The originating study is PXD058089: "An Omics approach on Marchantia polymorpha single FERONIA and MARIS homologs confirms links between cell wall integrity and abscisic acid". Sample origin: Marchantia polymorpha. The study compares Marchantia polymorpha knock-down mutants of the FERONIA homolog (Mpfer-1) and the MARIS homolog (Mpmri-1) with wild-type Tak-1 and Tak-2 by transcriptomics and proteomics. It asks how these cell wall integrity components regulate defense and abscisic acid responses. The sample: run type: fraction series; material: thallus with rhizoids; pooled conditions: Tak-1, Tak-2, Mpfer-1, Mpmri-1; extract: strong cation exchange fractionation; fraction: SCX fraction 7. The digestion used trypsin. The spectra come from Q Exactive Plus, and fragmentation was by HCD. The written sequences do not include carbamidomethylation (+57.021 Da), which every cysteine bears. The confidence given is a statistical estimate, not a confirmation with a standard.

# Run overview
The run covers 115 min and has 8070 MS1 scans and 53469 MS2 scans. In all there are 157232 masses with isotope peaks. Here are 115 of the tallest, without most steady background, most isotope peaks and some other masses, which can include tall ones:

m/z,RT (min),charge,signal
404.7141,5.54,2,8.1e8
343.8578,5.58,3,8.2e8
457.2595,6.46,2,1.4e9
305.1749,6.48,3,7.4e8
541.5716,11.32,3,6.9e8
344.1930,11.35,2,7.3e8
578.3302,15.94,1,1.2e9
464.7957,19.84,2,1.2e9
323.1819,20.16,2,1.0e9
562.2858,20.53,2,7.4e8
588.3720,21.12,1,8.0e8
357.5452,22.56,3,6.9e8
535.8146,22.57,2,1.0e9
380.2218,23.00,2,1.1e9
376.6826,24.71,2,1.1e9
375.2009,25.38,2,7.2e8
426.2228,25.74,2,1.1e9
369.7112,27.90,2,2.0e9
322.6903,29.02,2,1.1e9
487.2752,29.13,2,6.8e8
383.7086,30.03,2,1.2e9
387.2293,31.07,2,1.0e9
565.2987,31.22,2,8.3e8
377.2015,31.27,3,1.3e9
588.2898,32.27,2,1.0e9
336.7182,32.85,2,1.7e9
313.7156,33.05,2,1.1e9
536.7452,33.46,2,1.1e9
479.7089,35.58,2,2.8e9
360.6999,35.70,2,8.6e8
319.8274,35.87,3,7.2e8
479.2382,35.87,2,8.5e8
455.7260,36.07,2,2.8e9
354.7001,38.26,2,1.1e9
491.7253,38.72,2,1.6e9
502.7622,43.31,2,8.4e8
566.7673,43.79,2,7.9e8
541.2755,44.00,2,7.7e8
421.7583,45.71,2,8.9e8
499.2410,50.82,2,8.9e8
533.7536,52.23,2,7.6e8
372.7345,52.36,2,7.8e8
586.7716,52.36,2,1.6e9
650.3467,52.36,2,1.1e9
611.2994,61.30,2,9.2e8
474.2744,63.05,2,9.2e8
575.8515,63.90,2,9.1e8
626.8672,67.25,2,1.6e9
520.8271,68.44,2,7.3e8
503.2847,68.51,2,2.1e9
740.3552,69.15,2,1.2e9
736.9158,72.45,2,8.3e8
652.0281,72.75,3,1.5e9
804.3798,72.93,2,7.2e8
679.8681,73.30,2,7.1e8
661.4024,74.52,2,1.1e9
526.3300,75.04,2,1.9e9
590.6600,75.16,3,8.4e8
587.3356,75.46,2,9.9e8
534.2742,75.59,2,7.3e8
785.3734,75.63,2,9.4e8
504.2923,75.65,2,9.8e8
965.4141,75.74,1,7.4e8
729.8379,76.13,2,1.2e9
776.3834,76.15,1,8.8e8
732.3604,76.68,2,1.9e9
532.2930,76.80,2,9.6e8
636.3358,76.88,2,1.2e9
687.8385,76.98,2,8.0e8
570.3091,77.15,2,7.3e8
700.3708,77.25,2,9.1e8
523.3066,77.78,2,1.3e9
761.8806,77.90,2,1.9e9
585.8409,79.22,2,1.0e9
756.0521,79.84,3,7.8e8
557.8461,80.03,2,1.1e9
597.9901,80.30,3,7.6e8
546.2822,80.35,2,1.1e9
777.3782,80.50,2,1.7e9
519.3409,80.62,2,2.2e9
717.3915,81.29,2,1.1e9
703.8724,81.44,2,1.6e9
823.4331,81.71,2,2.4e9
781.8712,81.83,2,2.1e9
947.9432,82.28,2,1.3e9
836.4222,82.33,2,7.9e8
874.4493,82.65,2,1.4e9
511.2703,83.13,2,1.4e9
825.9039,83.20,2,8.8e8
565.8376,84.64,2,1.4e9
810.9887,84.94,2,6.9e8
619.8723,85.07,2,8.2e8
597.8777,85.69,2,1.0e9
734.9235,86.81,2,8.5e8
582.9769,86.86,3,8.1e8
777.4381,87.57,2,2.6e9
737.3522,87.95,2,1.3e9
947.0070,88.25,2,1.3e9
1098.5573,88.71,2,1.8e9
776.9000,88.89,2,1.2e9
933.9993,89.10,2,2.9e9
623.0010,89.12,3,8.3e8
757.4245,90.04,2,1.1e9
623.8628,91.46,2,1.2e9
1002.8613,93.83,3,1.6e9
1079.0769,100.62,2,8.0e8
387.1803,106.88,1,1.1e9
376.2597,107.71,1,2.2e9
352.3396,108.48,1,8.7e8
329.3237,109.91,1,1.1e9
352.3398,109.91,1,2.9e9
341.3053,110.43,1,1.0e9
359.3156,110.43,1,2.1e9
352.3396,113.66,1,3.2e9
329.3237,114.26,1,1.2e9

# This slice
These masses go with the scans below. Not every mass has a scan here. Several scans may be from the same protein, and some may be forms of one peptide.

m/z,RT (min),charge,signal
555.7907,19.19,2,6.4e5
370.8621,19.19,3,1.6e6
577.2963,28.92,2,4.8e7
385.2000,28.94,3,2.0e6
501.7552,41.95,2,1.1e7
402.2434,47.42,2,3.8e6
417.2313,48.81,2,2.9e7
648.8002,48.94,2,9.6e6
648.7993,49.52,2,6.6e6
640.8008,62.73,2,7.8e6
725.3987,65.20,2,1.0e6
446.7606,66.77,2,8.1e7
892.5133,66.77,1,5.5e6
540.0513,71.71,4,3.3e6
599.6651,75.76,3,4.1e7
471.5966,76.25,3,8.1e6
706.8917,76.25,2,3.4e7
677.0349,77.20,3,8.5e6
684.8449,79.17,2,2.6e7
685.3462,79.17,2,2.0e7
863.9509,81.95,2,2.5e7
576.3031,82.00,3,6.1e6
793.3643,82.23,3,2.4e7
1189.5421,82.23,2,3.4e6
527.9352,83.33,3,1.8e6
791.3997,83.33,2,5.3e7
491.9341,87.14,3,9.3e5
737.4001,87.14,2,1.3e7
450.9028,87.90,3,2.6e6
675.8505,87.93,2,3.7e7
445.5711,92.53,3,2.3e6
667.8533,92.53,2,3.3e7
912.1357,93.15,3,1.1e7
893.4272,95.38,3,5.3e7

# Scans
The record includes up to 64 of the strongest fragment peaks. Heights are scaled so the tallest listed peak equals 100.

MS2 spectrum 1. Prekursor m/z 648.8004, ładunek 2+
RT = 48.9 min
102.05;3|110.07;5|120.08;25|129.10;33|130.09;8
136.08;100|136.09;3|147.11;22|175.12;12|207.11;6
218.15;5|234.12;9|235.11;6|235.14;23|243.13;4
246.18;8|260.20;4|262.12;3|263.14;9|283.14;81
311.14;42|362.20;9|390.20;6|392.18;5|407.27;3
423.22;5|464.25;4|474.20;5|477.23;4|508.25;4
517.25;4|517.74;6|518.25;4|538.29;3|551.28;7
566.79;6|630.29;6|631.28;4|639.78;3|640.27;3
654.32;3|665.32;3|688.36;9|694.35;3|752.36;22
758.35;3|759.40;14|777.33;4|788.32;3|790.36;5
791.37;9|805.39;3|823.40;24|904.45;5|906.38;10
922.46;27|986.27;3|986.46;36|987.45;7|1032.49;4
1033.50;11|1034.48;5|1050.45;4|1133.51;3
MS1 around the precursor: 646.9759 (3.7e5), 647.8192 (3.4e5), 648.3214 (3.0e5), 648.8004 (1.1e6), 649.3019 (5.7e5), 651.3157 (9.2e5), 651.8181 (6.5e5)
Possible sequences:
1. YFYASNSGM(ox)LK (prob. 0.99)
Ion assignments: 120.08 imm(F) | 129.10 y1-H2O+ | 130.09 y1-NH3+ | 136.08 imm(Y) | 147.11 y1+ | 207.11 int(YA-CO) | 235.11 int(YA) | 260.20 y2+ | 283.14 a2+ | 311.14 b2+ | 390.20 y3-NH3+ | 464.25 y4+ | 474.20 b3+ | 551.28 y5+ | 665.32 y6+ | 688.36 y7-CH4SO+ | 752.36 y7+ | 759.40 y8-CH4SO+ | 805.39 y8-H2O+ | 823.40 y8+ | 922.46 y9-CH4SO+ | 986.46 y9+

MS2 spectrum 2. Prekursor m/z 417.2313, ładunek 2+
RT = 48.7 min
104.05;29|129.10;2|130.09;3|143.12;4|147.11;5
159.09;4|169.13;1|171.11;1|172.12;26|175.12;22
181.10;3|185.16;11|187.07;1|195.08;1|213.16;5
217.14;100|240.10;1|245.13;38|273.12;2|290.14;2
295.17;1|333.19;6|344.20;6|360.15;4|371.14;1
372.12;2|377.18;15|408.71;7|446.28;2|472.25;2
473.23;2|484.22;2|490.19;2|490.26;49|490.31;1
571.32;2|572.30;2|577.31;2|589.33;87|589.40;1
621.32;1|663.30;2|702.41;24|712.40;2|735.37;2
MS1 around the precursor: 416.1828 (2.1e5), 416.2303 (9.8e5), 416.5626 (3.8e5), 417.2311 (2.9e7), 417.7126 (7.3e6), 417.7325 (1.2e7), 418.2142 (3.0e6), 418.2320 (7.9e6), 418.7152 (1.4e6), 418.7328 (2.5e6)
Possible sequences:
1. MLVLSDR (prob. 0.99)
Ion assignments: 104.05 imm(M) | 175.12 y1+ | 185.16 int(LV-CO) | 213.16 int(LV) | 217.14 a2+ | 245.13 b2+ | 273.12 y2-NH3+ | 290.14 y2+ | 295.17 y5++ | 344.20 b3+ | 360.15 y3-NH3+ | 377.18 y3+ | 472.25 y4-H2O+ | 473.23 y4-NH3+ | 490.26 y4+ | 571.32 y5-H2O+ | 572.30 y5-NH3+ | 589.33 y5+ | 702.41 y6+

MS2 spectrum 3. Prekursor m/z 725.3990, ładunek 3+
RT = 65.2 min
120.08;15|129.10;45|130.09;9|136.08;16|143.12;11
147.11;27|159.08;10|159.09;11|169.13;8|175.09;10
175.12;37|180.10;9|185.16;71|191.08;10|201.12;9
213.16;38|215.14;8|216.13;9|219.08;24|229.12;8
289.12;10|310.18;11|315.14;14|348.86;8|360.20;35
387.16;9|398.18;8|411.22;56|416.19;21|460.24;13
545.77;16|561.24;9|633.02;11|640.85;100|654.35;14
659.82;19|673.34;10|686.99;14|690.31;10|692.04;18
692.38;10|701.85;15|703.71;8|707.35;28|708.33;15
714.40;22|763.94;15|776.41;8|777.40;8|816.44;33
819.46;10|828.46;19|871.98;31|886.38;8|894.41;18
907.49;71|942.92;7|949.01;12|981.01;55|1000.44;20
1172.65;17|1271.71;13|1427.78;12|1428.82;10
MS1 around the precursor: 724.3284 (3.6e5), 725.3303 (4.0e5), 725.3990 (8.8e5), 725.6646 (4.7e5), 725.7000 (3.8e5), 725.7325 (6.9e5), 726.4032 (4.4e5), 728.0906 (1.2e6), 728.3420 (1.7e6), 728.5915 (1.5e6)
Possible sequences:
1. VIM(ox)ASEVGVVDIKPEEVSKK picked at isotope +1 (prob. 0.99)
Ion assignments: 129.10 y1-H2O+ | 130.09 y1-NH3+ | 147.11 y1+ | 185.16 a2+ | 213.16 b2+ | 360.20 b3+ | 654.35 y18+++ | 692.04 y19+++ | 714.40 y13++ | 763.94 y14++ | 816.44 y7+ | 819.46 y15-H2O++ | 828.46 y15++ | 871.98 y16++ | 907.49 y17++ | 949.01 y18-CH4SO++ | 981.01 y18++ | 1172.65 y10+ | 1271.71 y11+

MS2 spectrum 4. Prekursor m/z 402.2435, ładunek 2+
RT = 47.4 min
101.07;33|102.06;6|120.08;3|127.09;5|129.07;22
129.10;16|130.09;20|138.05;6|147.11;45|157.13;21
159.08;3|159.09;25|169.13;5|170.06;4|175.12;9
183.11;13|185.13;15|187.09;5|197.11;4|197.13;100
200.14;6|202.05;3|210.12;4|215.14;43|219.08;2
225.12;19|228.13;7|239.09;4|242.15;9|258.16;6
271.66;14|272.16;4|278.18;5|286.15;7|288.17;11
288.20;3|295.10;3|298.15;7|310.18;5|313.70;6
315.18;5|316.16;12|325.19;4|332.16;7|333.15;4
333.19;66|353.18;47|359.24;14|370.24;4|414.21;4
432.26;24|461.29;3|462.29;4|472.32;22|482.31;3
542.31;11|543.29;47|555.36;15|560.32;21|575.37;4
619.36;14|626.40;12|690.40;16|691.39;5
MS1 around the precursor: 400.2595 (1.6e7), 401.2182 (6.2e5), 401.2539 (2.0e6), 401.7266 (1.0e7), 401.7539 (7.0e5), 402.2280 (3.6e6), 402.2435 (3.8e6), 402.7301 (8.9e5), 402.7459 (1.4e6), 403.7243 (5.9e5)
Possible sequences:
1. LAM(ox)IAIR (prob. 0.90)
Ion assignments: 157.13 a2+ | 175.12 y1+ | 185.13 b2+ | 278.18 y5-CH4SO++ | 288.20 y2+ | 310.18 y5++ | 332.16 b3+ | 359.24 y3+ | 370.24 prec-CH4SO++ | 472.32 y4+ | 555.36 y5-CH4SO+ | 619.36 y5+ | 626.40 y6-CH4SO+ | 690.40 y6+

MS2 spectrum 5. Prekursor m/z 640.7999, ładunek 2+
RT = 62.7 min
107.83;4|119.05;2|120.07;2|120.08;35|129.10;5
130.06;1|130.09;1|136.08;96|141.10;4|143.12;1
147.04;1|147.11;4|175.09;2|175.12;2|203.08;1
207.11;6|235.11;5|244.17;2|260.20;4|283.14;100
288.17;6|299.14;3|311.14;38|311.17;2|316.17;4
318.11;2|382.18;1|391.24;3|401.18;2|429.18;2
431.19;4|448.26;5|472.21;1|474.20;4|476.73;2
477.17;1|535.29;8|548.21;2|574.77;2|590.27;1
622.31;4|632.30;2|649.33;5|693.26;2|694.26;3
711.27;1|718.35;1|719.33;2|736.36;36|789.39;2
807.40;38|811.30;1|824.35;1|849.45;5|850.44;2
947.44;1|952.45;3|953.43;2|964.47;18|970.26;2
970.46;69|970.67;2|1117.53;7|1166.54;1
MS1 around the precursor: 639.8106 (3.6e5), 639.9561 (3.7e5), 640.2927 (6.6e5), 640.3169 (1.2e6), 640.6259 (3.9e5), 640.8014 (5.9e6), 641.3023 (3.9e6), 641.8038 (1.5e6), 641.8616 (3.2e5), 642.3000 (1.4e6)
Compared with scan 1, this peptide measures about 16.00 Da lighter. The peaks in common include scan 1's b2+, b3+, y1+ and y2+. Shifted by that mass: that scan's y4+ to 448.26, y5+ to 535.29, y6+ to 649.33, y7+ to 736.36, y8+ to 807.40.
Possible sequences:
1. YFYASNSGMLK (prob. 0.99)
Ion assignments: 120.08 imm(F) | 129.10 y1-H2O+ | 130.09 y1-NH3+ | 136.08 imm(Y) | 147.11 y1+ | 207.11 int(YA-CO) | 235.11 int(YA) | 260.20 y2+ | 283.14 a2+ | 311.14 b2+ | 316.17 y6-H2O++ | 391.24 y3+ | 448.26 y4+ | 474.20 b3+ | 476.73 y9-H2O++ | 535.29 y5+ | 649.33 y6+ | 718.35 y7-H2O+ | 719.33 y7-NH3+ | 736.36 y7+ | 789.39 y8-H2O+ | 807.40 y8+ | 952.45 y9-H2O+ | 953.43 y9-NH3+ | 970.46 y9+ | 1117.53 y10+

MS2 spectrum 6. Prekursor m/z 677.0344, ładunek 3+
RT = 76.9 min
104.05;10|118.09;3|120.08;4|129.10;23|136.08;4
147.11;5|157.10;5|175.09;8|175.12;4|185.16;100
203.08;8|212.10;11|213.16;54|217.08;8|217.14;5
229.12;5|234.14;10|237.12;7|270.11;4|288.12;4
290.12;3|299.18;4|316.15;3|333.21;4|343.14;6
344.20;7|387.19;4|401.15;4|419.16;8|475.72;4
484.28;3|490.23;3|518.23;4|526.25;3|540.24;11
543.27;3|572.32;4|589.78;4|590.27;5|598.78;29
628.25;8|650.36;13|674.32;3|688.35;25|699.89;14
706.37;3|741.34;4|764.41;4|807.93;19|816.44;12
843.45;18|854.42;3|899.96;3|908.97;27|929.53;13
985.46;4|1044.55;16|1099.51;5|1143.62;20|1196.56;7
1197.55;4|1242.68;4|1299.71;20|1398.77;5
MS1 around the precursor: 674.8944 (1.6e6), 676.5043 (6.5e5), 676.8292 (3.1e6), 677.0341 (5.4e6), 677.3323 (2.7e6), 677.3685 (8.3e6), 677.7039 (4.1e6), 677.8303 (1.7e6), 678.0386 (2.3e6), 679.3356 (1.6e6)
Possible sequences:
1. VIMASEVGVVDIKPEEVSK (prob. 0.99)
Ion assignments: 104.05 imm(M) | 129.10 y1-H2O+ | 147.11 y1+ | 157.10 int(VG) | 175.09 int(MA-CO) | 185.16 a2+ | 203.08 int(MA) | 213.16 b2+ | 217.08 int(SE) | 229.12 int(EV) | 234.14 y2+ | 270.11 int(ASE-H2O) | 288.12 int(ASE) | 290.12 int(MAS) | 333.21 y3+ | 344.20 b3+ | 387.19 int(ASEV) | 419.16 int(MASE) | 572.32 y10++ | 650.36 y12++ | 688.35 y6+ | 699.89 y13++ | 764.41 y14++ | 807.93 y15++ | 816.44 y7+ | 843.45 y16++ | 899.96 y17-H2O++ | 908.97 y17++ | 929.53 y8+ | 1044.55 y9+ | 1143.62 y10+ | 1242.68 y11+ | 1299.71 y12+ | 1398.77 y13+

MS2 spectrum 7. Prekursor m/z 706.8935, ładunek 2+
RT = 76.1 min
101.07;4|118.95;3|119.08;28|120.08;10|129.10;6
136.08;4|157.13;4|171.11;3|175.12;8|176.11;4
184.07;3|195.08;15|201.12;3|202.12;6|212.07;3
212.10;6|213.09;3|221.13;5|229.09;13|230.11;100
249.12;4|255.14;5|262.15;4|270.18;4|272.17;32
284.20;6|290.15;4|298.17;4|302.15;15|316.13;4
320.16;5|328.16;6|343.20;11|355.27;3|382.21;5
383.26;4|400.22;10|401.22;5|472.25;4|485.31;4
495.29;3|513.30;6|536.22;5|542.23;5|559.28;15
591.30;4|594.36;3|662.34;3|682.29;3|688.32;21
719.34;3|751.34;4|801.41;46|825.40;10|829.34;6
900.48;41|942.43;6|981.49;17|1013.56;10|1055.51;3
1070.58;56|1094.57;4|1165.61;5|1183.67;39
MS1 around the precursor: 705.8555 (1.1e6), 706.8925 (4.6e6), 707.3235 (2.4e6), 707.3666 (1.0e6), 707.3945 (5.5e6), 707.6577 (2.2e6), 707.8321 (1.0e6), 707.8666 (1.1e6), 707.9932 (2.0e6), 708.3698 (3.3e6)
Possible sequences:
1. TQIGLVIESAEPR (prob. 0.99)
Ion assignments: 101.07 imm(Q) | 171.11 int(IG) | 175.12 y1+ | 202.12 a2+ | 212.10 b2-H2O+ | 213.09 b2-NH3+ | 230.11 b2+ | 255.14 y2-NH3+ | 270.18 int(GLV) | 272.17 y2+ | 284.20 int(IGL) | 343.20 b3+ | 382.21 b4-H2O+ | 383.26 int(IGLV) | 400.22 b4+ | 401.22 y3+ | 472.25 y4+ | 485.31 a5+ | 495.29 b5-H2O+ | 513.30 b5+ | 559.28 y5+ | 594.36 b6-H2O+ | 688.32 y6+ | 801.41 y7+ | 900.48 y8+ | 1013.56 y9+ | 1070.58 y10+ | 1183.67 y11+

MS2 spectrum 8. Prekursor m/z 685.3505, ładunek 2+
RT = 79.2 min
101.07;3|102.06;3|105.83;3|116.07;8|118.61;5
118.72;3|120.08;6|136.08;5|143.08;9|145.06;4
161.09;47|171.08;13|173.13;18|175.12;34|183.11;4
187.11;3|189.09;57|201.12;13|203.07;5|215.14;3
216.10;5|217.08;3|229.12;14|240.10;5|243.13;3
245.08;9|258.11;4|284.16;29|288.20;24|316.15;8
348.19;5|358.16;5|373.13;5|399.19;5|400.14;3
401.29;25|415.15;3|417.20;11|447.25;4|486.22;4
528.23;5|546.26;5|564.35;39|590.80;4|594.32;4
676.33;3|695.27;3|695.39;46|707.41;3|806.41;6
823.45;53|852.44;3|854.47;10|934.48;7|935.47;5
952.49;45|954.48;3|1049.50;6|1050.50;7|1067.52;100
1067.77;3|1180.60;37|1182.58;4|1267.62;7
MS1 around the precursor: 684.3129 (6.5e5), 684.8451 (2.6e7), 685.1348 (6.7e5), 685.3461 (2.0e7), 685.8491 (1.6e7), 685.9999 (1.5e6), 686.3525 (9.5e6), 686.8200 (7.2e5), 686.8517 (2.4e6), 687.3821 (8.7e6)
Possible sequences:
1. TSLDEQMYLLR picked at isotope +1 (prob. 0.90)
Ion assignments: 101.07 imm(Q) | 102.06 imm(E) | 136.08 imm(Y) | 161.09 a2+ | 171.08 b2-H2O+ | 173.13 int(SL-CO) | 175.12 y1+ | 183.11 int(SL-H2O) | 189.09 b2+ | 201.12 int(SL) | 217.08 int(DE-CO) | 229.12 int(LD) | 240.10 int(EQ-H2O) | 245.08 int(DE) | 258.11 int(EQ) | 284.16 b3-H2O+ | 288.20 y2+ | 316.15 int(SLD) | 358.16 int(LDE) | 373.13 int(DEQ) | 399.19 b4-H2O+ | 401.29 y3+ | 417.20 b4+ | 486.22 int(LDEQ) | 528.23 b5-H2O+ | 564.35 y4+ | 590.80 y9++ | 676.33 prec-NH3++ | 695.39 y5+ | 806.41 y6-NH3+ | 823.45 y6+ | 934.48 y7-H2O+ | 935.47 y7-NH3+ | 952.49 y7+ | 1049.50 y8-H2O+ | 1050.50 y8-NH3+ | 1067.52 y8+ | 1180.60 y9+ | 1267.62 y10+

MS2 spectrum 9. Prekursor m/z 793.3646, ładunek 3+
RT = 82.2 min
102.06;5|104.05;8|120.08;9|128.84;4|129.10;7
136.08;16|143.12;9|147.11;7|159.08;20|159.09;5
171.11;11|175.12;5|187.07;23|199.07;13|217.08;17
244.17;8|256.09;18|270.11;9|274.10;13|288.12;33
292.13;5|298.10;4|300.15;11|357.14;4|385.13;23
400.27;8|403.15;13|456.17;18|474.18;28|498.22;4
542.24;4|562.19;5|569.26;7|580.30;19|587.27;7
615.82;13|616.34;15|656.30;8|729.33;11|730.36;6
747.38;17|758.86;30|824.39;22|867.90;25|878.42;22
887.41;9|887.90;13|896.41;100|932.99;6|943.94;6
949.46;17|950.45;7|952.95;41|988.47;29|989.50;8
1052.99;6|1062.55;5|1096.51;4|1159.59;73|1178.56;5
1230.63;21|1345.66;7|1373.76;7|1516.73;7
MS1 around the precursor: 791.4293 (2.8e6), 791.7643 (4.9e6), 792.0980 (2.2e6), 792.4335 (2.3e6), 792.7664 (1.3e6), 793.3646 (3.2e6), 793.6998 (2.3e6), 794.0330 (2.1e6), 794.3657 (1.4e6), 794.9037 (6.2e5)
Possible sequences:
1. DASEALGSMGNDAPLAMMSERPK (prob. 0.99)
Ion assignments: 102.06 imm(E) | 104.05 imm(M) | 129.10 y1-H2O+ | 143.12 int(LG-CO) | 147.11 y1+ | 159.08 a2+ | 171.11 int(LG) | 187.07 b2+ | 199.07 int(SE-H2O) | 217.08 int(SE) | 244.17 y2+ | 256.09 b3-H2O+ | 270.11 int(ASE-H2O) | 274.10 b3+ | 288.12 int(ASE) | 385.13 b4-H2O+ | 400.27 y3+ | 403.15 b4+ | 456.17 b5-H2O+ | 474.18 b5+ | 569.26 b6-H2O+ | 580.30 y10++ | 587.27 b6+ | 615.82 y11++ | 616.34 y5+ | 730.36 y13++ | 747.38 y6+ | 758.86 y14++ | 824.39 y15++ | 867.90 y16++ | 878.42 y7+ | 887.41 y17-H2O++ | 887.90 y17-NH3++ | 896.41 y17++ | 943.94 y18-H2O++ | 949.46 y8+ | 952.95 y18++ | 988.47 y19++ | 1052.99 y20++ | 1096.51 y21++ | 1159.59 y10+ | 1230.63 y11+ | 1345.66 y12+ | 1516.73 y14+

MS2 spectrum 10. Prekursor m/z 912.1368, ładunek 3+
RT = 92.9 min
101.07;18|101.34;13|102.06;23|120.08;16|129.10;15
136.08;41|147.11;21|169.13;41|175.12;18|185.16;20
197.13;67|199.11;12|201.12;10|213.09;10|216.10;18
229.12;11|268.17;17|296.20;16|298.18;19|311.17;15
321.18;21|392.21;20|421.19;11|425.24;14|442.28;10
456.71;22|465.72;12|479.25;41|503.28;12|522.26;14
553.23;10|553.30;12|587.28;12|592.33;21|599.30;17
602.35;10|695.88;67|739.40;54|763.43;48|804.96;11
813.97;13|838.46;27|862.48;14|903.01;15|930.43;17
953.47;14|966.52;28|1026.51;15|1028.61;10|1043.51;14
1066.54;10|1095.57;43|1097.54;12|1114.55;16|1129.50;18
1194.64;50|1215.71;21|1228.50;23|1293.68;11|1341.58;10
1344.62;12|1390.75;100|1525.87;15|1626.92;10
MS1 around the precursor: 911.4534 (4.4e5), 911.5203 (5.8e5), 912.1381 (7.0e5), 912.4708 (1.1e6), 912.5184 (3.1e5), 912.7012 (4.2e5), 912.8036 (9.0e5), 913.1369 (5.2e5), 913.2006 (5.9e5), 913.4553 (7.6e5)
Possible sequences:
1. TNNSGLGQSALATEPVVEQVFLSASSK (prob. 0.99)
Ion assignments: 101.07 imm(Q) | 102.06 imm(E) | 120.08 imm(F) | 129.10 y1-H2O+ | 147.11 y1+ | 169.13 int(PV-CO) | 197.13 int(PV) | 201.12 int(LS) | 216.10 b2+ | 229.12 int(VE) | 296.20 int(PVV) | 321.18 y3+ | 392.21 y4+ | 479.25 y5+ | 587.28 b6+ | 592.33 y6+ | 695.88 y13++ | 739.40 y7+ | 838.46 y8+ | 930.43 b10+ | 966.52 y9+ | 1043.51 b11+ | 1095.57 y10+ | 1114.55 b12+ | 1194.64 y11+ | 1344.62 b14+ | 1390.75 y13+

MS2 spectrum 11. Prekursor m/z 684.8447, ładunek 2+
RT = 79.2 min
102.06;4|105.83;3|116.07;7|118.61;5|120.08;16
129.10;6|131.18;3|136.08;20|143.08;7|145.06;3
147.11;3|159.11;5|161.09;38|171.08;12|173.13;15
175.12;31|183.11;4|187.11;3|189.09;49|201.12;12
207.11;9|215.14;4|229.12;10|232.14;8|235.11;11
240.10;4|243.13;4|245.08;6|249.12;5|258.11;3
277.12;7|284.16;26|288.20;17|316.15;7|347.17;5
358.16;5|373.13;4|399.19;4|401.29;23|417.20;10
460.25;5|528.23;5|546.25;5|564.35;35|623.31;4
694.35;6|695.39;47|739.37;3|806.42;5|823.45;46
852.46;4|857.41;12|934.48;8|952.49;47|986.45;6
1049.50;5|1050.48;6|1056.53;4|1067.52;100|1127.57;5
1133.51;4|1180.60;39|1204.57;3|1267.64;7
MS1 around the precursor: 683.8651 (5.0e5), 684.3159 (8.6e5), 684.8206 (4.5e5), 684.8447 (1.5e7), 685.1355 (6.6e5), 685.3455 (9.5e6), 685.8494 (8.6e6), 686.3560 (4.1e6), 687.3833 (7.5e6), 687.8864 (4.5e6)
Possible sequences:
1. TSLDEQMYLLR (prob. 0.99)
Ion assignments: 102.06 imm(E) | 136.08 imm(Y) | 161.09 a2+ | 171.08 b2-H2O+ | 173.13 int(SL-CO) | 175.12 y1+ | 183.11 int(SL-H2O) | 189.09 b2+ | 201.12 int(SL) | 229.12 int(LD) | 240.10 int(EQ-H2O) | 245.08 int(DE) | 258.11 int(EQ) | 284.16 b3-H2O+ | 288.20 y2+ | 316.15 int(SLD) | 358.16 int(LDE) | 373.13 int(DEQ) | 399.19 b4-H2O+ | 401.29 y3+ | 417.20 b4+ | 528.23 b5-H2O+ | 564.35 y4+ | 695.39 y5+ | 806.42 y6-NH3+ | 823.45 y6+ | 934.48 y7-H2O+ | 952.49 y7+ | 1049.50 y8-H2O+ | 1050.48 y8-NH3+ | 1067.52 y8+ | 1180.60 y9+ | 1267.64 y10+

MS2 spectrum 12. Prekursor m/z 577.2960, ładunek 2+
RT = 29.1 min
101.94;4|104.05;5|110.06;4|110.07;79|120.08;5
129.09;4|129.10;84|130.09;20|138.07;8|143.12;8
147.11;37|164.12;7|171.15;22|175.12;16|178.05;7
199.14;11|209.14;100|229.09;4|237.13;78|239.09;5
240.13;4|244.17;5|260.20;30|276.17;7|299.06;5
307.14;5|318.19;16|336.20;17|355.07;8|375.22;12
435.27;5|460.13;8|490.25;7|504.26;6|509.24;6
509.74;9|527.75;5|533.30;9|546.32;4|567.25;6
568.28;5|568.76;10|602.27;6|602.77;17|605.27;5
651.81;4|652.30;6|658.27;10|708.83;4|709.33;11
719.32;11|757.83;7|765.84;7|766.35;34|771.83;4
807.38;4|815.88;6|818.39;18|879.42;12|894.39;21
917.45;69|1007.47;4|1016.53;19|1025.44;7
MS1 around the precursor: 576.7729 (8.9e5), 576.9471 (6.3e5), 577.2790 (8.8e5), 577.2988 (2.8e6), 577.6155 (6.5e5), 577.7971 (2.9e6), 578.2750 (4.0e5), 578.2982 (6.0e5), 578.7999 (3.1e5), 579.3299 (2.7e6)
Possible sequences:
1. HVVVNDDDLK (prob. 0.99)
Ion assignments: 110.07 imm(H) | 129.10 y1-H2O+ | 130.09 y1-NH3+ | 147.11 y1+ | 171.15 int(VV-CO) | 199.14 int(VV) | 209.14 a2+ | 237.13 b2+ | 260.20 y2+ | 318.19 b3-H2O+ | 336.20 b3+ | 375.22 y3+ | 435.27 b4+ | 460.13 int(NDDD) | 490.25 y4+ | 605.27 y5+ | 719.32 y6+ | 818.39 y7+ | 894.39 b8+ | 917.45 y8+ | 1007.47 b9+ | 1016.53 y9+

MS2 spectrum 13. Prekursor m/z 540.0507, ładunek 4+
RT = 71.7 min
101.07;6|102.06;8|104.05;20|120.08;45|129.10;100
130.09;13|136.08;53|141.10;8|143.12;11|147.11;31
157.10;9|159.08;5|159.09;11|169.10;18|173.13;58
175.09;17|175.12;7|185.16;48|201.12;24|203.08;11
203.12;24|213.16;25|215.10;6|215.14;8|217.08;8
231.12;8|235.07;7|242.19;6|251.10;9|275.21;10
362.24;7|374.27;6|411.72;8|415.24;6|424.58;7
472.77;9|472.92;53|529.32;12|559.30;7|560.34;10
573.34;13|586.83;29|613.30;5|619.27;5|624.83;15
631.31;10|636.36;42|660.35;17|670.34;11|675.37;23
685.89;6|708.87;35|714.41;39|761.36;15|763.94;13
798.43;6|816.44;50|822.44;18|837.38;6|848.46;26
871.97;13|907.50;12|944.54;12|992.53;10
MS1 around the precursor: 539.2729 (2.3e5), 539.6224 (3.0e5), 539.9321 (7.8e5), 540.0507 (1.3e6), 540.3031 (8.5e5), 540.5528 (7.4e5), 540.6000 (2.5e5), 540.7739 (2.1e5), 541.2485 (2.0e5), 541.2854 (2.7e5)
Against scan 6, the neutral mass is about 128.09 Da heavier. Shared peaks include that scan's b2+ and y1+. Moved by the same mass, divided by the ion's charge: scan 6's y2+ to 362.24 (y3+ here), y6+ to 816.44 (y7+ here), y7+ to 944.54 (y8+ here), y10++ to 636.36 (y11++ here), y12++ to 714.41 (y13++ here).
Possible sequences:
1. VIMASEVGVVDIKPEEVSKK (prob. 0.99)
Ion assignments: 102.06 imm(E) | 104.05 imm(M) | 129.10 y1-H2O+ | 130.09 y1-NH3+ | 147.11 y1+ | 185.16 a2+ | 213.16 b2+ | 275.21 y2+ | 362.24 y3+ | 415.24 b4+ | 424.58 y11+++ | 472.77 y8++ | 529.32 y9++ | 586.83 y10++ | 613.30 b6-H2O+ | 631.31 b6+ | 636.36 y11++ | 670.34 int(PEEVSK) | 685.89 y12++ | 714.41 y13++ | 763.94 y14++ | 798.43 y7-H2O+ | 816.44 y7+ | 871.97 y16++ | 907.50 y17++ | 944.54 y8+

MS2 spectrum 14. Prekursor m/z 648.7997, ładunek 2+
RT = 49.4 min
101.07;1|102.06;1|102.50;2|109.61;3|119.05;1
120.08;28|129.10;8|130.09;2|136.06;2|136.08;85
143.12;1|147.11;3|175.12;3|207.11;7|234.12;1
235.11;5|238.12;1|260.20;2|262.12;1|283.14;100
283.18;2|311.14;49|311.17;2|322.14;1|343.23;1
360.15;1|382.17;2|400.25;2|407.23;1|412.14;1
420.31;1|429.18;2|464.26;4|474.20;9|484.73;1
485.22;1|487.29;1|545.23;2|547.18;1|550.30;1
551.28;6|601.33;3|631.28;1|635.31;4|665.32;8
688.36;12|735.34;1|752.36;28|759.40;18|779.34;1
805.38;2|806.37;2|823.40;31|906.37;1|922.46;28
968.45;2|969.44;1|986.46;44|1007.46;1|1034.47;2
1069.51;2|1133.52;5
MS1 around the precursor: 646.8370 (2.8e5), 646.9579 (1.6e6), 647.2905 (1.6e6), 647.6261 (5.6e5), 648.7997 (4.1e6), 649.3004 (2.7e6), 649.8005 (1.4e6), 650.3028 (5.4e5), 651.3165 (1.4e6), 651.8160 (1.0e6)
Same precursor as scan 1. Shared peaks include scan 1's y1+, y2+, y4+, y5+, y6+, y7+, y8+ and y9+.
Possible sequences:
1. YFYASNSGM(ox)LK (prob. 0.99)
Ion assignments: 120.08 imm(F) | 129.10 y1-H2O+ | 130.09 y1-NH3+ | 136.08 imm(Y) | 147.11 y1+ | 207.11 int(YA-CO) | 235.11 int(YA) | 260.20 y2+ | 283.14 a2+ | 311.14 b2+ | 322.14 int(YAS) | 343.23 y3-CH4SO+ | 360.15 int(ASNS) | 382.17 int(FYA) | 400.25 y4-CH4SO+ | 407.23 y3+ | 464.26 y4+ | 474.20 b3+ | 484.73 y9-H2O++ | 485.22 y9-NH3++ | 487.29 y5-CH4SO+ | 545.23 b4+ | 551.28 y5+ | 601.33 y6-CH4SO+ | 665.32 y6+ | 688.36 y7-CH4SO+ | 735.34 y7-NH3+ | 752.36 y7+ | 759.40 y8-CH4SO+ | 805.38 y8-H2O+ | 806.37 y8-NH3+ | 823.40 y8+ | 922.46 y9-CH4SO+ | 968.45 y9-H2O+ | 969.44 y9-NH3+ | 986.46 y9+ | 1133.52 y10+

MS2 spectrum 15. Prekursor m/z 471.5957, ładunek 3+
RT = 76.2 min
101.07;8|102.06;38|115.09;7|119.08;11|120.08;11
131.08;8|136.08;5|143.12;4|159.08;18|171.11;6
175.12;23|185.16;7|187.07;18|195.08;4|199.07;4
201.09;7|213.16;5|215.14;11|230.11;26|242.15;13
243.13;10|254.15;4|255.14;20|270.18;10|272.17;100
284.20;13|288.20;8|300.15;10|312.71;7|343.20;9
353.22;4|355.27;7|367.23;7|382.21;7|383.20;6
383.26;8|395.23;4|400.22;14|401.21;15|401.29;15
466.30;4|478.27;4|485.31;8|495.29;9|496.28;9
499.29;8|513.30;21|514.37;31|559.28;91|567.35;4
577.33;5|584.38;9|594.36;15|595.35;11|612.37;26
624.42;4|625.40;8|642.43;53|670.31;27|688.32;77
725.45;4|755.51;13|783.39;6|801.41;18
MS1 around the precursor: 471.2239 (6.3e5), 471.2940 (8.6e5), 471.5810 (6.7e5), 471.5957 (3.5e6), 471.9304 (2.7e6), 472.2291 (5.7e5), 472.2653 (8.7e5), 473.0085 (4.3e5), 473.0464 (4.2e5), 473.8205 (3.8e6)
The same neutral mass as scan 7, in a different charge state and at about the same time. Recurring here: scan 7's b4+, b5+, y1+, y2+, y3+, y5+, y6+ and y7+.
Possible sequences:
1. TQIGLVIESAEPR (prob. 0.99)
Ion assignments: 101.07 imm(Q) | 102.06 imm(E) | 131.08 int(SA-CO) | 143.12 int(IG-CO) | 159.08 int(SA) | 171.11 int(IG) | 175.12 y1+ | 185.16 int(LV-CO) | 201.09 int(AE) | 213.16 int(LV) | 215.14 int(IE-CO) | 230.11 b2+ | 242.15 int(QI) | 243.13 int(IE) | 255.14 y2-NH3+ | 270.18 int(GLV) | 272.17 y2+ | 284.20 int(IGL) | 343.20 b3+ | 382.21 b4-H2O+ | 383.20 y3-H2O+ | 395.23 y11+++ | 400.22 b4+ | 401.21 y3+ | 485.31 a5+ | 495.29 b5-H2O+ | 496.28 b5-NH3+ | 513.30 b5+ | 559.28 y5+ | 584.38 a6+ | 594.36 b6-H2O+ | 595.35 b6-NH3+ | 612.37 b6+ | 670.31 y6-H2O+ | 688.32 y6+ | 725.45 b7+ | 783.39 y7-H2O+ | 801.41 y7+
Looks chimeric with: DAIQIIIR (2+, m/z 471.29): 187.07 b2+ | 288.20 y2+ | 300.15 b3+ | 401.29 y3+ | 514.37 y4+ | 642.43 y5+ | 755.51 y6+

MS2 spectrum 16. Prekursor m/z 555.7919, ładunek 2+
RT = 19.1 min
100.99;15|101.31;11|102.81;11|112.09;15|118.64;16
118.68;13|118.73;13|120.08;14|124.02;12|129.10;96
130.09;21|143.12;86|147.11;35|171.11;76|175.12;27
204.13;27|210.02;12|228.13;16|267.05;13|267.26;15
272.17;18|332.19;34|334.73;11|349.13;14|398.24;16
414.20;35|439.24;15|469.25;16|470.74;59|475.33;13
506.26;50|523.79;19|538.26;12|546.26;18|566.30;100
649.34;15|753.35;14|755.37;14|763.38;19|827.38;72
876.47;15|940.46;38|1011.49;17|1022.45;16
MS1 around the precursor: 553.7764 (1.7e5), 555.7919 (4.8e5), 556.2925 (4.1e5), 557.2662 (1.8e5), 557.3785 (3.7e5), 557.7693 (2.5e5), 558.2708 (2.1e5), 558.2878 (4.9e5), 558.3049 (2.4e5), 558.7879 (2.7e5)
Possible sequences:
1. VALNM(ox)PHGAGK (prob. 0.99)
Ion assignments: 129.10 y1-H2O+ | 130.09 y1-NH3+ | 143.12 a2+ | 147.11 y1+ | 171.11 b2+ | 204.13 y2+ | 228.13 int(LN) | 332.19 y4+ | 398.24 b4+ | 414.20 y8++ | 469.25 y5+ | 470.74 y9++ | 506.26 y10++ | 523.79 prec-CH4SO++ | 566.30 y6+ | 649.34 y7-CH4SO+ | 763.38 y8-CH4SO+ | 827.38 y8+ | 876.47 y9-CH4SO+ | 940.46 y9+ | 1011.49 y10+

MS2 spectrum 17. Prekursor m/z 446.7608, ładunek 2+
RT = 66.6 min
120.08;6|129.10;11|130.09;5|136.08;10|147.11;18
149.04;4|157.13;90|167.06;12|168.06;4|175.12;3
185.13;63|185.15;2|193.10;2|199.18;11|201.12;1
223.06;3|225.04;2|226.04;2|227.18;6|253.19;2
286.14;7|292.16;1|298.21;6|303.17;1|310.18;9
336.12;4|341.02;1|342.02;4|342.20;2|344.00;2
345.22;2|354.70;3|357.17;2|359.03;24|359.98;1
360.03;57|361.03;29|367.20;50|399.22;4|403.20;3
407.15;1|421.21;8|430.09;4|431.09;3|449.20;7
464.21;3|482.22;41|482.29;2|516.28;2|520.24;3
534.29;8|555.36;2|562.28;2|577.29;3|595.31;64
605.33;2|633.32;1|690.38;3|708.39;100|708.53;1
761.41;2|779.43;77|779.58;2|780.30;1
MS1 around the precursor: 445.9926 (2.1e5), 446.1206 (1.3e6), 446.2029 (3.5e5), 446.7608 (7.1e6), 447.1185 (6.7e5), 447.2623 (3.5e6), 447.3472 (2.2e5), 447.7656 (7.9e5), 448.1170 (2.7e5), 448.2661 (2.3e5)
Possible sequences:
1. LAILDGYK (prob. 0.99)
Ion assignments: 129.10 y1-H2O+ | 130.09 y1-NH3+ | 136.08 imm(Y) | 147.11 y1+ | 157.13 a2+ | 185.13 b2+ | 199.18 int(IL-CO) | 227.18 int(IL) | 286.14 int(LDG) | 298.21 b3+ | 310.18 y2+ | 336.12 int(DGY) | 342.20 int(ILD) | 354.70 y6++ | 367.20 y3+ | 399.22 int(ILDG) | 449.20 int(LDGY) | 464.21 y4-H2O+ | 482.22 y4+ | 577.29 y5-H2O+ | 595.31 y5+ | 690.38 y6-H2O+ | 708.39 y6+ | 761.41 y7-H2O+ | 779.43 y7+

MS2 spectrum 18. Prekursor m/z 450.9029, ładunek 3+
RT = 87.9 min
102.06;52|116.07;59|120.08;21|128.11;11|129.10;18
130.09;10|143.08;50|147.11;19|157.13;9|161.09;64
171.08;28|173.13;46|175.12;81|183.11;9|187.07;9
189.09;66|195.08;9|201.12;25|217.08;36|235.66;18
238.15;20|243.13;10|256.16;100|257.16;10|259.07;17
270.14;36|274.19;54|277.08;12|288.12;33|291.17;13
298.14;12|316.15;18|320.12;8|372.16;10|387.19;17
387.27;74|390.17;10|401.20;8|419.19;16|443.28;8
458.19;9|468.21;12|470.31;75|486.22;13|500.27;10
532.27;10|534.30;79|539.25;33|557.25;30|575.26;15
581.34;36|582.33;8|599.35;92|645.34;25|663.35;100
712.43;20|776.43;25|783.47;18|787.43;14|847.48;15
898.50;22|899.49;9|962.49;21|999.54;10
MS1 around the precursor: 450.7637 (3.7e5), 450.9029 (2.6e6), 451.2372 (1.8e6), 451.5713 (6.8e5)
Possible sequences:
1. STVTDALEM(ox)LVR (prob. 0.99)
Ion assignments: 102.06 imm(E) | 161.09 a2+ | 171.08 b2-H2O+ | 173.13 int(TV-CO) | 175.12 y1+ | 183.11 int(TV-H2O) | 187.07 int(DA) | 189.09 b2+ | 201.12 int(TV) | 217.08 int(TD) | 243.13 int(LE) | 257.16 y2-NH3+ | 259.07 int(EM(ox)-H2O) | 270.14 b3-H2O+ | 274.19 y2+ | 277.08 int(EM(ox)) | 288.12 int(TDA) | 298.14 int(VTD-H2O) | 316.15 int(VTD) | 372.16 int(LEM(ox)-H2O) | 387.27 y3+ | 390.17 int(LEM(ox)) | 401.20 int(TDAL) | 470.31 y4-CH4SO+ | 486.22 b5-H2O+ | 500.27 y9-CH4SO++ | 532.27 y9++ | 534.30 y4+ | 557.25 b6-H2O+ | 575.26 b6+ | 599.35 y5-CH4SO+ | 645.34 y5-H2O+ | 663.35 y5+ | 712.43 y6-CH4SO+ | 776.43 y6+ | 783.47 y7-CH4SO+ | 898.50 y8-CH4SO+ | 962.49 y8+ | 999.54 y9-CH4SO+

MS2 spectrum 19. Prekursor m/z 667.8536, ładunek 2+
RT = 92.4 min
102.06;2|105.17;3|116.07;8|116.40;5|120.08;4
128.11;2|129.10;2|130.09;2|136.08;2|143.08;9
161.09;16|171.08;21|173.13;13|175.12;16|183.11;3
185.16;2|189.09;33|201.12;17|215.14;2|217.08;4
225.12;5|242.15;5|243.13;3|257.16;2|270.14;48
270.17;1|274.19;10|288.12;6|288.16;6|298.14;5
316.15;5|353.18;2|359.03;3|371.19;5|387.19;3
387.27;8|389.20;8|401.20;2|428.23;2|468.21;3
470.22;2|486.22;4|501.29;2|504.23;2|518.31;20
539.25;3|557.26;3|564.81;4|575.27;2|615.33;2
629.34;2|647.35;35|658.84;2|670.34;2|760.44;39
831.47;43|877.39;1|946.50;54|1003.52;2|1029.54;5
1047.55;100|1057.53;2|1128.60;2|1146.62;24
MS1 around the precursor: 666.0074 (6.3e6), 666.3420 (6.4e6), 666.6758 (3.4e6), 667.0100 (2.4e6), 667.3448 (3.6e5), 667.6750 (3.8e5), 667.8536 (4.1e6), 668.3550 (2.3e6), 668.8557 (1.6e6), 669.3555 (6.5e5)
Relative to scan 18, the neutral mass is about 15.99 Da lighter. Recurring here: that scan's b2+, b6+, y1+, y2+ and y3+. Moved by the same mass: that scan's y4+ to 518.31, y5+ to 647.35, y6+ to 760.44, y8+ to 946.50.
Possible sequences:
1. STVTDALEMLVR (prob. 0.99)
Ion assignments: 102.06 imm(E) | 161.09 a2+ | 171.08 b2-H2O+ | 173.13 int(TV-CO) | 175.12 y1+ | 183.11 int(TV-H2O) | 189.09 b2+ | 201.12 int(TV) | 215.14 int(LE-CO) | 217.08 int(TD) | 225.12 int(LE-H2O) | 243.13 int(LE) | 257.16 y2-NH3+ | 270.14 b3-H2O+ | 274.19 y2+ | 288.12 int(TDA) | 288.16 b3+ | 298.14 int(VTD-H2O) | 316.15 int(VTD) | 371.19 b4-H2O+ | 387.27 y3+ | 389.20 b4+ | 401.20 int(TDAL) | 486.22 b5-H2O+ | 501.29 y4-NH3+ | 504.23 b5+ | 518.31 y4+ | 557.26 b6-H2O+ | 564.81 y10-H2O++ | 575.27 b6+ | 615.33 y11-H2O++ | 629.34 y5-H2O+ | 647.35 y5+ | 658.84 prec-H2O++ | 670.34 b7-H2O+ | 760.44 y6+ | 831.47 y7+ | 946.50 y8+ | 1029.54 y9-H2O+ | 1047.55 y9+ | 1128.60 y10-H2O+ | 1146.62 y10+

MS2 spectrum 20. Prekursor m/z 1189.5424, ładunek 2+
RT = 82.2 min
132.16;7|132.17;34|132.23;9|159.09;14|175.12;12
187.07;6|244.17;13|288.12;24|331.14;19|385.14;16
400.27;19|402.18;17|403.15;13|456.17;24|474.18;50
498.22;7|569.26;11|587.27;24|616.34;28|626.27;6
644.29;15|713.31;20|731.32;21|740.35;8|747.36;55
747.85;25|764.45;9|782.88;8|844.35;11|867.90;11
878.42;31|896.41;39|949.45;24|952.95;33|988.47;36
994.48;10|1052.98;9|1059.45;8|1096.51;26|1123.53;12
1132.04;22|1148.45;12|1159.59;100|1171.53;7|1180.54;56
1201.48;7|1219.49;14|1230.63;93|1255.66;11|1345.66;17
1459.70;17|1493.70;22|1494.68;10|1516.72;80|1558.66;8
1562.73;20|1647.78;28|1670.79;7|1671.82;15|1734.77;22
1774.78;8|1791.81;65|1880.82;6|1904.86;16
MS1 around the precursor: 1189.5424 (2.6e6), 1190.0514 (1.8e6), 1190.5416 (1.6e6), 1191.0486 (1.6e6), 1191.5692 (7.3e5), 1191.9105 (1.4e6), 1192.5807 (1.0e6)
The same neutral mass as scan 9, in a different charge state and at about the same time. Shared peaks include that scan's y11+, y12+, y14+, y16++, y17++, y18++, y19++ and y21++.
Possible sequences:
1. DASEALGSMGNDAPLAMMSERPK (prob. 0.99)
Ion assignments: 187.07 b2+ | 244.17 y2+ | 288.12 int(ASE) | 385.14 b4-H2O+ | 400.27 y3+ | 403.15 b4+ | 456.17 b5-H2O+ | 474.18 b5+ | 569.26 b6-H2O+ | 587.27 b6+ | 616.34 y5+ | 626.27 b7-H2O+ | 644.29 b7+ | 713.31 b8-H2O+ | 731.32 b8+ | 844.35 b9-H2O+ | 867.90 y16++ | 878.42 y7+ | 896.41 y17++ | 949.45 y8+ | 952.95 y18++ | 988.47 y19++ | 1059.45 b21-NH3++ | 1096.51 y21++ | 1123.53 y22-NH3++ | 1132.04 y22++ | 1148.45 b12+ | 1159.59 y10+ | 1180.54 prec-H2O++ | 1201.48 b13-H2O+ | 1219.49 b13+ | 1230.63 y11+ | 1345.66 y12+ | 1459.70 y13+ | 1516.72 y14+ | 1647.78 y15+ | 1734.77 y16+ | 1774.78 y17-NH3+ | 1791.81 y17+

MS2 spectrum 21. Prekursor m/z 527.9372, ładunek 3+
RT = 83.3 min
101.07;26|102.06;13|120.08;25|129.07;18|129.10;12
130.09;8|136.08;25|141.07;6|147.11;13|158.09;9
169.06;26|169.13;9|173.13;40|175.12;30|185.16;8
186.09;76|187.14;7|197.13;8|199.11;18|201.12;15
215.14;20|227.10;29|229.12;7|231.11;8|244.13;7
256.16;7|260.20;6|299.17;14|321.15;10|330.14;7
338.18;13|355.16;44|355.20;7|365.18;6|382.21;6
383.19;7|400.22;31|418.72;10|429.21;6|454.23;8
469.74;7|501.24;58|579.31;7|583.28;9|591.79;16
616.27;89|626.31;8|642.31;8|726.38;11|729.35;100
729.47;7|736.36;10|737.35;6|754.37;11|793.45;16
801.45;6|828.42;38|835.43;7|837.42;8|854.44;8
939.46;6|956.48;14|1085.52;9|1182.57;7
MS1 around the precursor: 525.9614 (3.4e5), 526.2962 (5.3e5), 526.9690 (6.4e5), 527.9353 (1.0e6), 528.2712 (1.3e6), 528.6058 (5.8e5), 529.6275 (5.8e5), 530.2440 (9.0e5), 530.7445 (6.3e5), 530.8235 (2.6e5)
Possible sequences:
1. GQLTPEQVLDYYR (prob. 0.99)
Ion assignments: 101.07 imm(Q) | 102.06 imm(E) | 136.08 imm(Y) | 158.09 a2+ | 169.06 b2-NH3+ | 175.12 y1+ | 186.09 b2+ | 187.14 int(LT-CO) | 197.13 int(LT-H2O) | 199.11 int(TP) | 201.12 int(LD-CO) | 215.14 int(LT) | 227.10 int(PE) | 229.12 int(LD) | 299.17 b3+ | 321.15 y2-NH3+ | 338.18 y2+ | 355.16 int(PEQ) | 365.18 y5++ | 382.21 b4-H2O+ | 383.19 b4-NH3+ | 400.22 b4+ | 454.23 int(PEQV) | 469.74 y7-H2O++ | 501.24 y3+ | 583.28 y9-NH3++ | 591.79 y9++ | 616.27 y4+ | 626.31 b6+ | 642.31 y10++ | 726.38 a7+ | 729.35 y5+ | 736.36 b7-H2O+ | 754.37 b7+ | 828.42 y6+ | 835.43 b8-H2O+ | 939.46 y7-NH3+ | 956.48 y7+ | 1085.52 y8+ | 1182.57 y9+

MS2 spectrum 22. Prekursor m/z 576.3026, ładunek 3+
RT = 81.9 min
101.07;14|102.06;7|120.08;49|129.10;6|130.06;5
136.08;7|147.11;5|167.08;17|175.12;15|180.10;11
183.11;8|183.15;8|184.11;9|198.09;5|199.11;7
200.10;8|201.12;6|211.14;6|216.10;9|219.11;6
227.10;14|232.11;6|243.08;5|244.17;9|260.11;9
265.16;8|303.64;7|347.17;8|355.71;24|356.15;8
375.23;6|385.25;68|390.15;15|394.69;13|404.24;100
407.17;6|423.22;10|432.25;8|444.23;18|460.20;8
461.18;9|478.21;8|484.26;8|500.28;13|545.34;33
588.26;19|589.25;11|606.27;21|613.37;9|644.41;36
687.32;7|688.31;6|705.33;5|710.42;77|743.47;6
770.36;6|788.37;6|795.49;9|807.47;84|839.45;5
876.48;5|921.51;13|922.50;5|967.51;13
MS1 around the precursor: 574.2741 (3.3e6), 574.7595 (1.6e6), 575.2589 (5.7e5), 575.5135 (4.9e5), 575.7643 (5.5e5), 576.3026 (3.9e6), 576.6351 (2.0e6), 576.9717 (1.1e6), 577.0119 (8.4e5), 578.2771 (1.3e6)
Possible sequences:
1. QMFAQVTNPPIDPIR (prob. 0.99)
Ion assignments: 101.07 a1+ | 120.08 imm(F) | 175.12 y1+ | 183.11 int(VT-H2O) | 183.15 int(PI-CO) | 198.09 int(TN-H2O) | 200.10 int(AQ) | 201.12 int(VT) | 211.14 int(PI) | 216.10 int(TN) | 219.11 int(FA) | 232.11 a2+ | 243.08 b2-NH3+ | 260.11 b2+ | 347.17 int(FAQ) | 355.71 y6++ | 385.25 y3+ | 390.15 b3-NH3+ | 404.24 y7++ | 407.17 b3+ | 423.22 int(PPID) | 460.20 b4-H2O+ | 461.18 b4-NH3+ | 478.21 b4+ | 500.28 y4+ | 588.26 b5-H2O+ | 589.25 b5-NH3+ | 606.27 b5+ | 613.37 y5+ | 687.32 b6-H2O+ | 688.31 b6-NH3+ | 705.33 b6+ | 710.42 y6+ | 788.37 b7-H2O+ | 807.47 y7+ | 921.51 y8+

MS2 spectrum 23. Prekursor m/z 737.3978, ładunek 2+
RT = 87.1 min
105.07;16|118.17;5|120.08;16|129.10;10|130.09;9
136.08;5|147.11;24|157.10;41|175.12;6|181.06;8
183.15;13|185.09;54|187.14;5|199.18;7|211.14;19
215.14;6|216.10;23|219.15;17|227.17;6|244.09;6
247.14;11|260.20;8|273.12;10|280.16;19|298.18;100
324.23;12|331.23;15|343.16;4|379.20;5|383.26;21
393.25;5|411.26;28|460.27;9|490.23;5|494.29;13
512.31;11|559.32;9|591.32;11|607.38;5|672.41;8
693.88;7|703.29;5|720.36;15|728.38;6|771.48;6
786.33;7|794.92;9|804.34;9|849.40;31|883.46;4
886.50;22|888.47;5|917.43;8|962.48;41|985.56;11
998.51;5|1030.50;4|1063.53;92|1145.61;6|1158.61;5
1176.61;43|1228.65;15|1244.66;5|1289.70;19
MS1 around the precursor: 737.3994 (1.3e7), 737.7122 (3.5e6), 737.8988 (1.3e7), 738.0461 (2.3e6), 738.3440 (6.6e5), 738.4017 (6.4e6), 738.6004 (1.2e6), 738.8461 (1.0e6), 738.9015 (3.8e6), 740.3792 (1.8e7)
Possible sequences:
1. SPLLTLEEMEAIK (prob. 0.99)
Ion assignments: 129.10 y1-H2O+ | 130.09 y1-NH3+ | 147.11 y1+ | 157.10 a2+ | 183.15 int(PL-CO) | 185.09 b2+ | 187.14 int(LT-CO) | 199.18 int(LL-CO) | 211.14 int(PL) | 215.14 int(LT) | 227.17 int(LL) | 260.20 y2+ | 280.16 b3-H2O+ | 298.18 b3+ | 324.23 int(PLL) | 331.23 y3+ | 383.26 a4+ | 393.25 b4-H2O+ | 411.26 b4+ | 460.27 y4+ | 494.29 b5-H2O+ | 512.31 b5+ | 591.32 y5+ | 607.38 b6-H2O+ | 693.88 y12++ | 720.36 y6+ | 728.38 prec-H2O++ | 849.40 y7+ | 962.48 y8+ | 1063.53 y9+ | 1158.61 y10-H2O+ | 1176.61 y10+ | 1289.70 y11+

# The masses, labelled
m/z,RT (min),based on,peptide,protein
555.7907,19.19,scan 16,VALNM(ox)PHGAGK,glutamate synthase (NADH) (A0AAF6AU64)
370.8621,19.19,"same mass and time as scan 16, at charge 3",VALNM(ox)PHGAGK,glutamate synthase (NADH) (A0AAF6AU64)
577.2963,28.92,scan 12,HVVVNDDDLK,glutamate synthase (NADH) (A0AAF6AU64)
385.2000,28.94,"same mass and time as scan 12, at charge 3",HVVVNDDDLK,glutamate synthase (NADH) (A0AAF6AU64)
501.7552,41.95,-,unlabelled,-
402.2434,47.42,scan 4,LAM(ox)IAIR,glutamate synthase (NADH) (A0AAF6AU64)
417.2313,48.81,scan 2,MLVLSDR,glutamate synthase (NADH) (A0AAF6AU64)
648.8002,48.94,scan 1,YFYASNSGM(ox)LK,glutamate synthase (NADH) (A0AAF6AU64)
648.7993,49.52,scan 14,YFYASNSGM(ox)LK,glutamate synthase (NADH) (A0AAF6AU64)
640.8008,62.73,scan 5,YFYASNSGMLK,glutamate synthase (NADH) (A0AAF6AU64)
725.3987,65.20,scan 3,VIM(ox)ASEVGVVDIKPEEVSKK picked at isotope +1,glutamate synthase (NADH) (A0AAF6AU64)
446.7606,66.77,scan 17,LAILDGYK,glutamate synthase (NADH) (A0AAF6AU64)
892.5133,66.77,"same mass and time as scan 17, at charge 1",LAILDGYK,glutamate synthase (NADH) (A0AAF6AU64)
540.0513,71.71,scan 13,VIMASEVGVVDIKPEEVSKK,glutamate synthase (NADH) (A0AAF6AU64)
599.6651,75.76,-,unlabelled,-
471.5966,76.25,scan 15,TQIGLVIESAEPR,glutamate synthase (NADH) (A0AAF6AU64)
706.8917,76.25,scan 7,TQIGLVIESAEPR,glutamate synthase (NADH) (A0AAF6AU64)
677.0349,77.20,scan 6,VIMASEVGVVDIKPEEVSK,glutamate synthase (NADH) (A0AAF6AU64)
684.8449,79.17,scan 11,TSLDEQMYLLR,glutamate synthase (NADH) (A0AAF6AU64)
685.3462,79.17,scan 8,TSLDEQMYLLR picked at isotope +1,glutamate synthase (NADH) (A0AAF6AU64)
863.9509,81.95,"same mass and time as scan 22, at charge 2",QMFAQVTNPPIDPIR,glutamate synthase (NADH) (A0AAF6AU64)
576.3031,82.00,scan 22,QMFAQVTNPPIDPIR,glutamate synthase (NADH) (A0AAF6AU64)
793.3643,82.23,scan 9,DASEALGSMGNDAPLAMMSERPK,glutamate synthase (NADH) (A0AAF6AU64)
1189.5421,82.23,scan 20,DASEALGSMGNDAPLAMMSERPK,glutamate synthase (NADH) (A0AAF6AU64)
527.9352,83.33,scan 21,GQLTPEQVLDYYR,glutamate synthase (NADH) (A0AAF6AU64)
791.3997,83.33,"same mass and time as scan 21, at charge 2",GQLTPEQVLDYYR,glutamate synthase (NADH) (A0AAF6AU64)
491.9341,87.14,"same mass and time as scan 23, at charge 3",SPLLTLEEMEAIK,glutamate synthase (NADH) (A0AAF6AU64)
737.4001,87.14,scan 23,SPLLTLEEMEAIK,glutamate synthase (NADH) (A0AAF6AU64)
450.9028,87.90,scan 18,STVTDALEM(ox)LVR,glutamate synthase (NADH) (A0AAF6AU64)
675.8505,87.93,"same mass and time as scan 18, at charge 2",STVTDALEM(ox)LVR,glutamate synthase (NADH) (A0AAF6AU64)
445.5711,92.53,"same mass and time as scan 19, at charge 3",STVTDALEMLVR,glutamate synthase (NADH) (A0AAF6AU64)
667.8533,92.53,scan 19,STVTDALEMLVR,glutamate synthase (NADH) (A0AAF6AU64)
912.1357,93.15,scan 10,TNNSGLGQSALATEPVVEQVFLSASSK,glutamate synthase (NADH) (A0AAF6AU64)
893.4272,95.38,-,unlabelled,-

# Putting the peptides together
- Scans 1, 2, 3, 4, 5, 6, 7, 8, 9, 10, 11, 12, 13, 14, 15, 16, 17, 18, 19, 20, 21, 22 and 23: 16 peptides of glutamate synthase (NADH) (Mp_1g25420, A0AAF6AU64). These scans cover residues 155-166, 252-278, 281-291, 293-310, 326-338, 512-531, 547-556, 638-660, 668-682, 714-726, 764-778, 807-819 and 871-881 of its 2331 residues.